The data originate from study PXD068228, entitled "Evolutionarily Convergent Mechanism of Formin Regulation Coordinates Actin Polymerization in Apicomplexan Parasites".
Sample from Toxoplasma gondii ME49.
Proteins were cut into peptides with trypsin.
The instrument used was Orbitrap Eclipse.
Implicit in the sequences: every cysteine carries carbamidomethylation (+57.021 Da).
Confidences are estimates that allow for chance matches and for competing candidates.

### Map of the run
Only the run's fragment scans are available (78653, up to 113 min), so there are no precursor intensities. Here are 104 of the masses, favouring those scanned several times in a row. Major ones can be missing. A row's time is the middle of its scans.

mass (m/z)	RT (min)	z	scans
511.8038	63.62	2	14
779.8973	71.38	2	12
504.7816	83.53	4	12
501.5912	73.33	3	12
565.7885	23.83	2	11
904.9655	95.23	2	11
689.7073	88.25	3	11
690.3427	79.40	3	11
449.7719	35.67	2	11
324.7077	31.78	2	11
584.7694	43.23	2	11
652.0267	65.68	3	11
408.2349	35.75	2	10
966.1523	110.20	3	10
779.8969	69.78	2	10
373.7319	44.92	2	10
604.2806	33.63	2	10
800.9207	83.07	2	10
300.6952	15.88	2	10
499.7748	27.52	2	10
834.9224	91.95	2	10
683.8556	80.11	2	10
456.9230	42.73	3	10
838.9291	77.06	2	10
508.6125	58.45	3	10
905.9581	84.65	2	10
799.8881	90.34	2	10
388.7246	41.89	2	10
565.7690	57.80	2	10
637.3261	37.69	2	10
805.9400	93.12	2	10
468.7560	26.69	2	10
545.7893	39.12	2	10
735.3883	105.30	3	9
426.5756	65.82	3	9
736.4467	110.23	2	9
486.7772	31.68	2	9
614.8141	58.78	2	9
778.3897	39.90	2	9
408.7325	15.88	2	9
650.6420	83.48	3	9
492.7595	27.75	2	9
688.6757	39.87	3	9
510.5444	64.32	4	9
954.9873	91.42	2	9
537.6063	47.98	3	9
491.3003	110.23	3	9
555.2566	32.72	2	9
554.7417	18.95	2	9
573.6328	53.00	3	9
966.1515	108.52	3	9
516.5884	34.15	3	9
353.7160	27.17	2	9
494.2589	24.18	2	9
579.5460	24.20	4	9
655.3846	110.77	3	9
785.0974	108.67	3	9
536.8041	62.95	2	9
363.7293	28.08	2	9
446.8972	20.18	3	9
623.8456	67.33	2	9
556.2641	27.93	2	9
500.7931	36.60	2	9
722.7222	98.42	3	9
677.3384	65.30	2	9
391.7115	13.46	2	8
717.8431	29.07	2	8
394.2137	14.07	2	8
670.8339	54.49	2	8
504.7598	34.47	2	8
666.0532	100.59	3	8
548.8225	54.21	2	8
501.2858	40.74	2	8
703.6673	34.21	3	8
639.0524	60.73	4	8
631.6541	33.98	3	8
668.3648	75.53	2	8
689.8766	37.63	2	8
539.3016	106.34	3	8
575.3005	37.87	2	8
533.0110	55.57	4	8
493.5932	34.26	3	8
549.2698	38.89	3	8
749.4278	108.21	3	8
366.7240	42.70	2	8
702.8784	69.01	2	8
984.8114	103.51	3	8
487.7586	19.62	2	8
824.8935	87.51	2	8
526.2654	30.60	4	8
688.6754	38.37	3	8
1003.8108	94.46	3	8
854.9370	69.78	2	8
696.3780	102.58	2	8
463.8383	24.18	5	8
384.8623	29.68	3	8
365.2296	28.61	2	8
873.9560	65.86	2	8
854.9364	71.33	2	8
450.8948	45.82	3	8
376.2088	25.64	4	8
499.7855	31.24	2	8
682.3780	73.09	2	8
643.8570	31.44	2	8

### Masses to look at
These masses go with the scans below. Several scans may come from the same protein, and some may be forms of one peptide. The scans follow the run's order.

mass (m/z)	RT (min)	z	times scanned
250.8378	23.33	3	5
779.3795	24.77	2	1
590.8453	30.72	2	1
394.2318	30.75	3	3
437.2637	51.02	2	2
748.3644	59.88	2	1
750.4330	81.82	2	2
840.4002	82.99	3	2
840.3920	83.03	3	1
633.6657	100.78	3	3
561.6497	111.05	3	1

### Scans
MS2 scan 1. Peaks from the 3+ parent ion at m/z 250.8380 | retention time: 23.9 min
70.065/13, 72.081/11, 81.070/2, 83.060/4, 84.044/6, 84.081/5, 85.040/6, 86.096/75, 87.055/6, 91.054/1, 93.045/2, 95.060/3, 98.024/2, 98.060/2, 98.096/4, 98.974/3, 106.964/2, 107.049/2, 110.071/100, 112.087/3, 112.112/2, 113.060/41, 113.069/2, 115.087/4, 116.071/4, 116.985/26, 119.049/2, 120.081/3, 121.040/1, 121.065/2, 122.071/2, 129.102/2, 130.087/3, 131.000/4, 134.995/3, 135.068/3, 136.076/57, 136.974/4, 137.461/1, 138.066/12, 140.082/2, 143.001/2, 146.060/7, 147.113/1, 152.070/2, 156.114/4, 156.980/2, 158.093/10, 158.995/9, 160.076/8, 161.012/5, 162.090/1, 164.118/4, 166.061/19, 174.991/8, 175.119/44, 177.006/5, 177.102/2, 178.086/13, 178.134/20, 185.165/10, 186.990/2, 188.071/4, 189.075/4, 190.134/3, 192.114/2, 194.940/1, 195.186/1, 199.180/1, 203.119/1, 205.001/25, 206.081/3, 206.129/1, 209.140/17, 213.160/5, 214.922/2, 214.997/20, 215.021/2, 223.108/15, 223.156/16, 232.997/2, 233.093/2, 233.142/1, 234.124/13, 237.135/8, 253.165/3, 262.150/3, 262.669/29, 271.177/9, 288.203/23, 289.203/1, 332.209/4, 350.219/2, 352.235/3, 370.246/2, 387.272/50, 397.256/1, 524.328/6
Matches: unidentified

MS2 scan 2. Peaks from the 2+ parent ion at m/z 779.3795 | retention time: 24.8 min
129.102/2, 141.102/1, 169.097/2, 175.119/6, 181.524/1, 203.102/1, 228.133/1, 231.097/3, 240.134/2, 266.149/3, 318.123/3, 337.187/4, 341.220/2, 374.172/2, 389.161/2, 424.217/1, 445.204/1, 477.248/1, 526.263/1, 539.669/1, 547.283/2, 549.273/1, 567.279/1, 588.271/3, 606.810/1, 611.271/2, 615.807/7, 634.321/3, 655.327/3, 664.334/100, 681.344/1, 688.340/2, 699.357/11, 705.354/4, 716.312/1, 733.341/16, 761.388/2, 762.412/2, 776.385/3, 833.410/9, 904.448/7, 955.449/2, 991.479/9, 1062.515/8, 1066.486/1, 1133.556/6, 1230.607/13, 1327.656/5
Matches:
1. TEPPAASAGAASGEVSR | firm
Protein: GNL3L/Grn1 GTPase (TGME49_203490, S8GNG8)
Annotated peaks: 175.119 is y1, 547.283 is y5, 634.321 is y6, 705.354 is y7, 776.385 is y8, 833.410 is y9, 904.448 is y10, 991.479 is y11, 1062.515 is y12, 1133.556 is y13, 1230.607 is y14, 615.807 is y14^2, 1327.656 is y15, 664.334 is y15^2, 231.097 is b2, 567.279 is b6, 655.327 is y15-18^2, 549.273 is b6-18, 203.102 is a2, 141.102 is internal PA-28, 169.097 is internal PA, 240.134 is internal PAA, 266.149 is internal PPA, 337.187 is internal PPAA, 424.217 is internal PPAAS

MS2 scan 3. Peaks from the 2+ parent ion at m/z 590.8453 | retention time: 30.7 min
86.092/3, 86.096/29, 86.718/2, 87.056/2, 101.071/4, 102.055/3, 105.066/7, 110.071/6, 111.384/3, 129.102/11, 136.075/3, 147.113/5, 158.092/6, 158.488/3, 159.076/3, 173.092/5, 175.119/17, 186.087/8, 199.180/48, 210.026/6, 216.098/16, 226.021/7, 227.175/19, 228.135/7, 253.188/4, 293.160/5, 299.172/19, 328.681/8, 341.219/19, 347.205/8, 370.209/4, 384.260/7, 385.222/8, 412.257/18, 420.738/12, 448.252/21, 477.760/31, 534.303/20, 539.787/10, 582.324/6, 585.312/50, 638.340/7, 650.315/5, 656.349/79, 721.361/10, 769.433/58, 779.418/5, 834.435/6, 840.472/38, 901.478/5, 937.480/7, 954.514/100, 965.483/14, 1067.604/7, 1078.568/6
Matches:
1. LLNALAHTATR | firm
Protein: GNL3L/Grn1 GTPase (TGME49_203490, S8GNG8)
Annotated peaks: 175.119 is y1, 347.205 is y3, 448.252 is y4, 585.312 is y5, 293.160 is y5^2, 656.349 is y6, 328.681 is y6^2, 769.433 is y7, 385.222 is y7^2, 840.472 is y8, 420.738 is y8^2, 954.514 is y9, 477.760 is y9^2, 1067.604 is y10, 534.303 is y10^2, 227.175 is b2, 341.219 is b3, 412.257 is b4, 158.092 is y1-17, 638.340 is y6-18, 937.480 is y9-17, 199.180 is a2, 384.260 is a4, 173.092 is internal TA, 186.087 is internal NA, 228.135 is internal LN, 299.172 is internal LNA, 370.209 is internal NALA, 86.096 is L/I immonium, 87.056 is N immonium, 110.071 is H immonium

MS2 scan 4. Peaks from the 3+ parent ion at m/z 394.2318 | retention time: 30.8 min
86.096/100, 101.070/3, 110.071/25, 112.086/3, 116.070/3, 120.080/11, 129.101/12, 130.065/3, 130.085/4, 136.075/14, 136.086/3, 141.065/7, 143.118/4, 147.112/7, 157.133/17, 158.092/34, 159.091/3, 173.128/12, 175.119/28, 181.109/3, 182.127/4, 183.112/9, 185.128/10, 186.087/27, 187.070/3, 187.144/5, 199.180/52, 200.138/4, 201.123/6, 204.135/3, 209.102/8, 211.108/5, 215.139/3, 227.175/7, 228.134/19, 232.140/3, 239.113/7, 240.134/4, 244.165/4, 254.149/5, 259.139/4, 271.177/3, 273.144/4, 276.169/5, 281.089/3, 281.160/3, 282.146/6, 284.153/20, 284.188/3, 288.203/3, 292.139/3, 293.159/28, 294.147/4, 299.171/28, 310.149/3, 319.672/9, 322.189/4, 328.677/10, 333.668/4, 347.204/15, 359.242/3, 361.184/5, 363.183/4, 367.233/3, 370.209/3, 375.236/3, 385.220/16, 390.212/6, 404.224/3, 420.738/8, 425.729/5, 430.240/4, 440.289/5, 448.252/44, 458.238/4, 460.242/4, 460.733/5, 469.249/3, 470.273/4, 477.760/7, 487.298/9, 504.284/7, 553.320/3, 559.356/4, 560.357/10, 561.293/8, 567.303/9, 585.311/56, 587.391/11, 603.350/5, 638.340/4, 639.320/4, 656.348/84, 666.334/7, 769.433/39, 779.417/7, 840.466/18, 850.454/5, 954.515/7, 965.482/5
Same neutral mass as scan 3, at another charge and at about the same time. The peaks in common include scan 3's y6, y6^2, y7, y7^2, y8, y8^2, y9 and y9^2.
Matches:
1. LLNALAHTATR | firm
Protein: GNL3L/Grn1 GTPase (TGME49_203490, S8GNG8)
Annotated peaks: 175.119 is y1, 276.169 is y2, 347.204 is y3, 448.252 is y4, 585.311 is y5, 293.159 is y5^2, 656.348 is y6, 328.677 is y6^2, 769.433 is y7, 385.220 is y7^2, 840.466 is y8, 420.738 is y8^2, 954.515 is y9, 477.760 is y9^2, 227.175 is b2, 158.092 is y1-17, 259.139 is y2-17, 430.240 is y4-18, 567.303 is y5-18, 284.153 is y5-18^2, 638.340 is y6-18, 639.320 is y6-17, 319.672 is y6-18^2, 469.249 is y9-17^2, 199.180 is a2, 157.133 is internal AL-28, 181.109 is internal AH-28, 185.128 is internal AL, 186.087 is internal NA, 200.138 is internal LN-28, 209.102 is internal AH, 228.134 is internal LN, 239.113 is internal HT, 292.139 is internal AHT-18, 299.171 is internal LNA, 310.149 is internal AHT, 322.189 is internal LAH, 370.209 is internal NALA, 86.096 is L/I immonium, 110.071 is H immonium, 112.086 is R-17 immonium

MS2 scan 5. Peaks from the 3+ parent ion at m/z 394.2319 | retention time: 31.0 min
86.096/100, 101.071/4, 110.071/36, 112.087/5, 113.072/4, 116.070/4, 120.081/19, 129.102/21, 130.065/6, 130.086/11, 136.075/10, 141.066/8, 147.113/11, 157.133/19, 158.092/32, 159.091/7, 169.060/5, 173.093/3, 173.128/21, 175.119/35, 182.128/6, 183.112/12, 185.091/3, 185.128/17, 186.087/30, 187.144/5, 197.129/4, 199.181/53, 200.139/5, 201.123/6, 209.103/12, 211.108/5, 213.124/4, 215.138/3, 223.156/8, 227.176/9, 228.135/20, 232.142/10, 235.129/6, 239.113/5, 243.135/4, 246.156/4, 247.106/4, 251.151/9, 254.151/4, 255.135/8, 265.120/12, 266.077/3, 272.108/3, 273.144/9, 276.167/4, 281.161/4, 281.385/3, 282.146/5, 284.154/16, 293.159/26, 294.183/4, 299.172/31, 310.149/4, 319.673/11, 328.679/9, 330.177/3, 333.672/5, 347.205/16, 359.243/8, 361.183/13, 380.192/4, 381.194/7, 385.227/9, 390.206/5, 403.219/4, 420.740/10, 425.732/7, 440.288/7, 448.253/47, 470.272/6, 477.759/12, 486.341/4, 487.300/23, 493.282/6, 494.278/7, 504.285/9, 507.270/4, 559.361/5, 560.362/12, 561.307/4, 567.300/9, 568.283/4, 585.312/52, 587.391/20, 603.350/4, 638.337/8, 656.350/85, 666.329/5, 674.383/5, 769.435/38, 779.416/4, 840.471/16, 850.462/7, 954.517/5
The same precursor as scan 4 and at about the same time. Recurring here: that scan's y5^2, y6, y6^2, y7, y8, y8^2, y9 and y9^2.
Matches:
1. LLNALAHTATR | firm
Protein: GNL3L/Grn1 GTPase (TGME49_203490, S8GNG8)
Annotated peaks: 175.119 is y1, 276.167 is y2, 347.205 is y3, 448.253 is y4, 585.312 is y5, 293.159 is y5^2, 656.350 is y6, 328.679 is y6^2, 769.435 is y7, 840.471 is y8, 420.740 is y8^2, 954.517 is y9, 477.759 is y9^2, 227.176 is b2, 158.092 is y1-17, 330.177 is y3-17, 567.300 is y5-18, 568.283 is y5-17, 284.154 is y5-18^2, 638.337 is y6-18, 319.673 is y6-18^2, 199.181 is a2, 157.133 is internal AL-28, 173.093 is internal TA, 185.128 is internal AL, 186.087 is internal NA, 200.139 is internal LN-28, 209.103 is internal AH, 228.135 is internal LN, 239.113 is internal HT, 299.172 is internal LNA, 86.096 is L/I immonium, 110.071 is H immonium, 112.087 is R-17 immonium

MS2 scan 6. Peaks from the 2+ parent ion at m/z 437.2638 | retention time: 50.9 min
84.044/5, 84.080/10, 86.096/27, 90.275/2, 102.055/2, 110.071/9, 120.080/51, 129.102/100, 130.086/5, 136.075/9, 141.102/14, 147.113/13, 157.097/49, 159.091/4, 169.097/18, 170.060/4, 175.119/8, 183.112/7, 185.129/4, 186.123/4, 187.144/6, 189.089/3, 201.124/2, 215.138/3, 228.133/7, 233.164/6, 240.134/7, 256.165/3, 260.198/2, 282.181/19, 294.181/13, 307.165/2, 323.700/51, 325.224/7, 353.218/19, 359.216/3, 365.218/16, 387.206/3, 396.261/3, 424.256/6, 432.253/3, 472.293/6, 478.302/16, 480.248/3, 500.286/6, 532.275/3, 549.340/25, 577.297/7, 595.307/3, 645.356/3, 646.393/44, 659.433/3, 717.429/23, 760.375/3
Matches:
1. GVAPALAFK | firm
Protein: GNL3L/Grn1 GTPase (TGME49_203490, S8GNG8)
Annotated peaks: 147.113 is y1, 294.181 is y2, 365.218 is y3, 478.302 is y4, 549.340 is y5, 646.393 is y6, 323.700 is y6^2, 717.429 is y7, 359.216 is y7^2, 157.097 is b2, 228.133 is b3, 130.086 is y1-17, 129.102 is a2, 141.102 is internal AP-28, 169.097 is internal AP, 185.129 is internal AL, 240.134 is internal APA, 256.165 is internal ALA, 282.181 is internal PAL, 353.218 is internal APAL, 500.286 is internal PALAF, 84.080 is K-17 immonium, 86.096 is L/I immonium, 120.080 is F immonium

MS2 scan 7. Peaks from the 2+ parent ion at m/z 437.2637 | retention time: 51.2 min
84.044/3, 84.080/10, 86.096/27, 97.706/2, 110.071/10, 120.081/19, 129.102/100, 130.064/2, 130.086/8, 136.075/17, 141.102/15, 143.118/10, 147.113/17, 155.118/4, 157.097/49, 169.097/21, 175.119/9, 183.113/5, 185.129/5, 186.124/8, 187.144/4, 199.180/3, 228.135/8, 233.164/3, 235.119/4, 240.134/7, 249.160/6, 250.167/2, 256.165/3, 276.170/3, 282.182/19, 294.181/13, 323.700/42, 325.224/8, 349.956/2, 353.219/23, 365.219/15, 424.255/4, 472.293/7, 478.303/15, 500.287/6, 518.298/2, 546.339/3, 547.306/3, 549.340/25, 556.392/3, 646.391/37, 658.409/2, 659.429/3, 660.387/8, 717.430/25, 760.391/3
Same precursor as scan 6 and at about the same time. Shared peaks include scan 6's y1, y2, y3, y4, y5, y6, y6^2 and y7.
Matches:
1. GVAPALAFK | firm
Protein: GNL3L/Grn1 GTPase (TGME49_203490, S8GNG8)
Annotated peaks: 147.113 is y1, 294.181 is y2, 365.219 is y3, 478.303 is y4, 549.340 is y5, 646.391 is y6, 323.700 is y6^2, 717.430 is y7, 157.097 is b2, 228.135 is b3, 130.086 is y1-17, 276.170 is y2-18, 129.102 is a2, 141.102 is internal AP-28, 169.097 is internal AP, 185.129 is internal AL, 240.134 is internal APA, 256.165 is internal ALA, 282.182 is internal PAL, 353.219 is internal APAL, 500.287 is internal PALAF, 84.080 is K-17 immonium, 86.096 is L/I immonium, 120.081 is F immonium

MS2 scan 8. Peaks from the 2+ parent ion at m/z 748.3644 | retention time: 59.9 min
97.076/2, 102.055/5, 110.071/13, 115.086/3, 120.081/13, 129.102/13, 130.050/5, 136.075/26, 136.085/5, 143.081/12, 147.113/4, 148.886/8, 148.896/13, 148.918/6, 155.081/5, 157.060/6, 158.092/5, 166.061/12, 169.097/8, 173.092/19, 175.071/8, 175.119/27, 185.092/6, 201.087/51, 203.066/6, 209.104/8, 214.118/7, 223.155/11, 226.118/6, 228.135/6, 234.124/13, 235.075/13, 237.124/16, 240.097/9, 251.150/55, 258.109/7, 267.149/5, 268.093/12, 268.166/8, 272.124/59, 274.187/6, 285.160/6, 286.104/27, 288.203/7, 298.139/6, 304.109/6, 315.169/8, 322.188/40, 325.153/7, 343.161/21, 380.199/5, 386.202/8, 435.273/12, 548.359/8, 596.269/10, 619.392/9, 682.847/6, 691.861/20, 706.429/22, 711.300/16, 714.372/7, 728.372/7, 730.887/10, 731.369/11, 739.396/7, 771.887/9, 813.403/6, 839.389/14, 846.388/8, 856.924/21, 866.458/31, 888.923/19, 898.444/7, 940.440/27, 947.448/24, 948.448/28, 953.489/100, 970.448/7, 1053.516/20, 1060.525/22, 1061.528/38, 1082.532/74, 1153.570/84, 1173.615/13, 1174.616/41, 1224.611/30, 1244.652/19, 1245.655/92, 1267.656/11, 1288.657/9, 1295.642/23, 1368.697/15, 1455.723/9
Matches:
1. AEAAAESCSAFILR | firm
Protein: GNL3L/Grn1 GTPase (TGME49_203490, S8GNG8)
Annotated peaks: 175.119 is y1, 288.203 is y2, 548.359 is y4, 619.392 is y5, 706.429 is y6, 866.458 is y7, 953.489 is y8, 1082.532 is y9, 1153.570 is y10, 1224.611 is y11, 1295.642 is y12, 201.087 is b2, 272.124 is b3, 343.161 is b4, 158.092 is y1-17, 325.153 is b4-18, 173.092 is a2, 315.169 is a4, 214.118 is internal AAA, 102.055 is E immonium, 120.081 is F immonium

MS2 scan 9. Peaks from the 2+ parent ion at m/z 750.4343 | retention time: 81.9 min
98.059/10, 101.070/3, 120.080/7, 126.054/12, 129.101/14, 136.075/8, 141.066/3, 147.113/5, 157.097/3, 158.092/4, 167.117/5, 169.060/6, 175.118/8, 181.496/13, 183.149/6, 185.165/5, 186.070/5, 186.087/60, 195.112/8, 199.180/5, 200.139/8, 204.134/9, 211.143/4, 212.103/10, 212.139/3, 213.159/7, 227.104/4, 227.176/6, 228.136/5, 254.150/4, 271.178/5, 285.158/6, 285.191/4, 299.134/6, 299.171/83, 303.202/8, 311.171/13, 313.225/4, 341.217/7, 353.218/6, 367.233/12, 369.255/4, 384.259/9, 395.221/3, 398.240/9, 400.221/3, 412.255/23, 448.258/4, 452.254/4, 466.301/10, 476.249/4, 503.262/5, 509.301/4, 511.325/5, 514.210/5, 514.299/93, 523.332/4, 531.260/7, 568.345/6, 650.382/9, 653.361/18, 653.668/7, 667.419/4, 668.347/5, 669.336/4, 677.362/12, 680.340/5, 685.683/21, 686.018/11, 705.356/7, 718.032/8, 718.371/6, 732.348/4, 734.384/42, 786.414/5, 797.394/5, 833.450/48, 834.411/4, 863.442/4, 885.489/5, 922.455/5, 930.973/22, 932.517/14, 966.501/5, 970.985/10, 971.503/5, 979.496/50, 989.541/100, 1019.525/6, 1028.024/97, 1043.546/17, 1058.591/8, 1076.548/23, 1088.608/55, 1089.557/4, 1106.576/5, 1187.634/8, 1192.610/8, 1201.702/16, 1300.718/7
Matches:
1. ANLLVGVVGYPNVGK | firm
Protein: GNL3L/Grn1 GTPase (TGME49_203490, S8GNG8)
Annotated peaks: 147.113 is y1, 204.134 is y2, 303.202 is y3, 514.299 is y5, 677.362 is y6, 734.384 is y7, 833.450 is y8, 932.517 is y9, 989.541 is y10, 1088.608 is y11, 1201.702 is y12, 186.087 is b2, 299.171 is b3, 412.255 is b4, 511.325 is b5, 568.345 is b6, 667.419 is b7, 129.101 is y1-18, 285.191 is y3-18, 400.221 is y4-17, 169.060 is b2-17, 650.382 is b7-17, 158.092 is a2, 271.178 is a3, 384.259 is a4, 157.097 is internal VG, 185.165 is internal LV-28, 199.180 is internal LL-28, 200.139 is internal NL-28, 212.103 is internal PN, 213.159 is internal LV, 227.176 is internal LL, 228.136 is internal NL, 311.171 is internal PNV, 341.217 is internal NLL, 136.075 is Y immonium

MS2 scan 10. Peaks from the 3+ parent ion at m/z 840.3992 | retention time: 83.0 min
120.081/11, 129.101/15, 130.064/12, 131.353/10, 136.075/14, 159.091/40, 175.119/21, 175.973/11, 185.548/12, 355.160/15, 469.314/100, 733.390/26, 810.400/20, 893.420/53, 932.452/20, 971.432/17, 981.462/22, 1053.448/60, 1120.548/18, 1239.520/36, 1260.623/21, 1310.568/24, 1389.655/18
Matches:
1. LENPQEVATGVAAWCCSETLQR | good
Protein: GNL3L/Grn1 GTPase (TGME49_203490, S8GNG8)
Annotated peaks: 175.119 is y1, 733.390 is y6, 893.420 is y7, 1053.448 is y8, 1239.520 is y9, 1310.568 is y10, 810.400 is b7, 355.160 is internal PQE, 159.091 is W immonium

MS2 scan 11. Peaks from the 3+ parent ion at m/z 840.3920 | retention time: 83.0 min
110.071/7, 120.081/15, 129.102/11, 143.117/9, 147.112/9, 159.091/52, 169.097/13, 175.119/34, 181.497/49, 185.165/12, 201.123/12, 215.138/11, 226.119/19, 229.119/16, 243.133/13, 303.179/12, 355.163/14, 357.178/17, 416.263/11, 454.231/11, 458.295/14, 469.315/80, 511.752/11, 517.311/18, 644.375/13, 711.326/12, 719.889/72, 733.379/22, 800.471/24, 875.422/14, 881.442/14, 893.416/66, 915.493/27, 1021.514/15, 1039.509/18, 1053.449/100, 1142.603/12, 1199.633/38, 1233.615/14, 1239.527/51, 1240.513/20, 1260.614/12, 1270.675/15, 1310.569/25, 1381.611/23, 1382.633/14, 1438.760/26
The same precursor as scan 10 and at about the same time. The peaks in common include scan 10's y1, y6, y7, y8, y9 and y10.
Matches:
1. LENPQEVATGVAAWCCSETLQR | firm
Protein: GNL3L/Grn1 GTPase (TGME49_203490, S8GNG8)
Annotated peaks: 175.119 is y1, 303.179 is y2, 416.263 is y3, 517.311 is y4, 733.379 is y6, 893.416 is y7, 1053.449 is y8, 1239.527 is y9, 1310.569 is y10, 1381.611 is y11, 243.133 is b2, 357.178 is b3, 454.231 is b4, 711.326 is b6, 881.442 is b8, 1039.509 is b10, 215.138 is a2, 201.123 is internal EV-28, 226.119 is internal PQ, 229.119 is internal EV, 355.163 is internal PQE, 159.091 is W immonium

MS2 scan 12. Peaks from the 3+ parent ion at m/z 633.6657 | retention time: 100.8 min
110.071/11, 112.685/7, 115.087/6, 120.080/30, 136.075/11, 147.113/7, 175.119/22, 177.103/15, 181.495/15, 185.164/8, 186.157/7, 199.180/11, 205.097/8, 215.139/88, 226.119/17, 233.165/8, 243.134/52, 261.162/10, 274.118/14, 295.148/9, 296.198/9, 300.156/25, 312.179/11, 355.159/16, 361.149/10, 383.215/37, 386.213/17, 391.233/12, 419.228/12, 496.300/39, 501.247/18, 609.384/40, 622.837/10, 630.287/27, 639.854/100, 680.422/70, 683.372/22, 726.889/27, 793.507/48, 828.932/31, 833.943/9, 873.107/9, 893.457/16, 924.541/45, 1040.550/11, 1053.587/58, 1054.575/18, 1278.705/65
Matches:
1. LEGFSSPQEMLALLAHR | firm
Protein: GNL3L/Grn1 GTPase (TGME49_203490, S8GNG8)
Annotated peaks: 175.119 is y1, 312.179 is y2, 383.215 is y3, 496.300 is y4, 609.384 is y5, 680.422 is y6, 793.507 is y7, 924.541 is y8, 1053.587 is y9, 1278.705 is y11, 639.854 is y11^2, 683.372 is y12^2, 726.889 is y13^2, 828.932 is y15^2, 893.457 is y16^2, 243.134 is b2, 300.156 is b3, 215.139 is a2, 177.103 is internal GF-28, 205.097 is internal GF, 226.119 is internal PQ, 355.159 is internal PQE, 110.071 is H immonium, 120.080 is F immonium

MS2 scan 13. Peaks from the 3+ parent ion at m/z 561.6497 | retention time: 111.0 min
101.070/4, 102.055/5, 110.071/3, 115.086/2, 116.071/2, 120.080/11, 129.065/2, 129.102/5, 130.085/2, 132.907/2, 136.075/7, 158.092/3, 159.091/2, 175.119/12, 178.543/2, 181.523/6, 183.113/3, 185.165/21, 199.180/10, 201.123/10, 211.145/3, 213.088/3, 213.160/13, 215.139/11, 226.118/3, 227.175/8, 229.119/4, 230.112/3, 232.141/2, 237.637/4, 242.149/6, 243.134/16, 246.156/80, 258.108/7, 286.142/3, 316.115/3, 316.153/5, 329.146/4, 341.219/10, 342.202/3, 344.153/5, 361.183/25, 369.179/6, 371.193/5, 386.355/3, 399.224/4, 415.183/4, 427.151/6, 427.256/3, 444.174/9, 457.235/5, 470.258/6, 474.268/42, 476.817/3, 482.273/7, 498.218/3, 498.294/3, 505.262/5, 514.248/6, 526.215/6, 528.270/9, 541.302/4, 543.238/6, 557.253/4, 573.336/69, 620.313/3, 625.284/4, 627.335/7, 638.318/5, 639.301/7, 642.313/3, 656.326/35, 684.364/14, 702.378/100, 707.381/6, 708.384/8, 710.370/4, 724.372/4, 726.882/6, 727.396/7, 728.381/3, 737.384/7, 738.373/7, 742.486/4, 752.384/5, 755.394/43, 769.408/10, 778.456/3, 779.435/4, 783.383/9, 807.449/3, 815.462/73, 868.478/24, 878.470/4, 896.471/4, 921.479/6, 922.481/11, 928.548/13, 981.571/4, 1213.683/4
Matches:
1. VLQEADVIIEVLDAR | firm
Protein: GNL3L/Grn1 GTPase (TGME49_203490, S8GNG8)
Annotated peaks: 175.119 is y1, 246.156 is y2, 361.183 is y3, 474.268 is y4, 237.637 is y4^2, 573.336 is y5, 702.378 is y6, 815.462 is y7, 928.548 is y8, 1213.683 is y11, 213.160 is b2, 341.219 is b3, 470.258 is b4, 541.302 is b5, 656.326 is b6, 755.394 is b7, 868.478 is b8, 981.571 is b9, 158.092 is y1-17, 344.153 is y3-17, 684.364 is y6-18, 726.882 is y13-18^2, 638.318 is b6-18, 639.301 is b6-17, 737.384 is b7-18, 738.373 is b7-17, 185.165 is a2, 727.396 is a7, 199.180 is internal II-28, 201.123 is internal EV-28, 215.139 is internal IE-28, 227.175 is internal II, 229.119 is internal EV, 230.112 is internal QE-28, 242.149 is internal LQ, 243.134 is internal IE, 258.108 is internal QE, 286.142 is internal ADV, 316.115 is internal EAD, 329.146 is internal QEA, 342.202 is internal IEV, 371.193 is internal LQE, 399.224 is internal ADVI, 415.183 is internal EADV, 444.174 is internal QEAD, 101.070 is Q immonium, 102.055 is E immonium

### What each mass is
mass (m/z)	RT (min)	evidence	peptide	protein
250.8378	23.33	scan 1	unlabelled	-
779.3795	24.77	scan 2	TEPPAASAGAASGEVSR	GNL3L/Grn1 GTPase (S8GNG8)
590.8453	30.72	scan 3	LLNALAHTATR	GNL3L/Grn1 GTPase (S8GNG8)
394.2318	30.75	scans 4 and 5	LLNALAHTATR	GNL3L/Grn1 GTPase (S8GNG8)
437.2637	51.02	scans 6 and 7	GVAPALAFK	GNL3L/Grn1 GTPase (S8GNG8)
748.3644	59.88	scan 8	AEAAAESCSAFILR	GNL3L/Grn1 GTPase (S8GNG8)
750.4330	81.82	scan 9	ANLLVGVVGYPNVGK	GNL3L/Grn1 GTPase (S8GNG8)
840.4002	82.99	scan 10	LENPQEVATGVAAWCCSETLQR	GNL3L/Grn1 GTPase (S8GNG8)
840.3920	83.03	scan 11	LENPQEVATGVAAWCCSETLQR	GNL3L/Grn1 GTPase (S8GNG8)
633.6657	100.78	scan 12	LEGFSSPQEMLALLAHR	GNL3L/Grn1 GTPase (S8GNG8)
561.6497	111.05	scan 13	VLQEADVIIEVLDAR	GNL3L/Grn1 GTPase (S8GNG8)

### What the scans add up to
- Scans 2, 3, 4, 5, 6, 7, 8, 9, 10, 11, 12 and 13: 8 peptides of GNL3L/Grn1 GTPase (TGME49_203490, S8GNG8). These scans cover residues 175-189, 235-243, 296-306, 332-346, 420-433, 441-462, 466-482 and 623-639 of its 702 residues.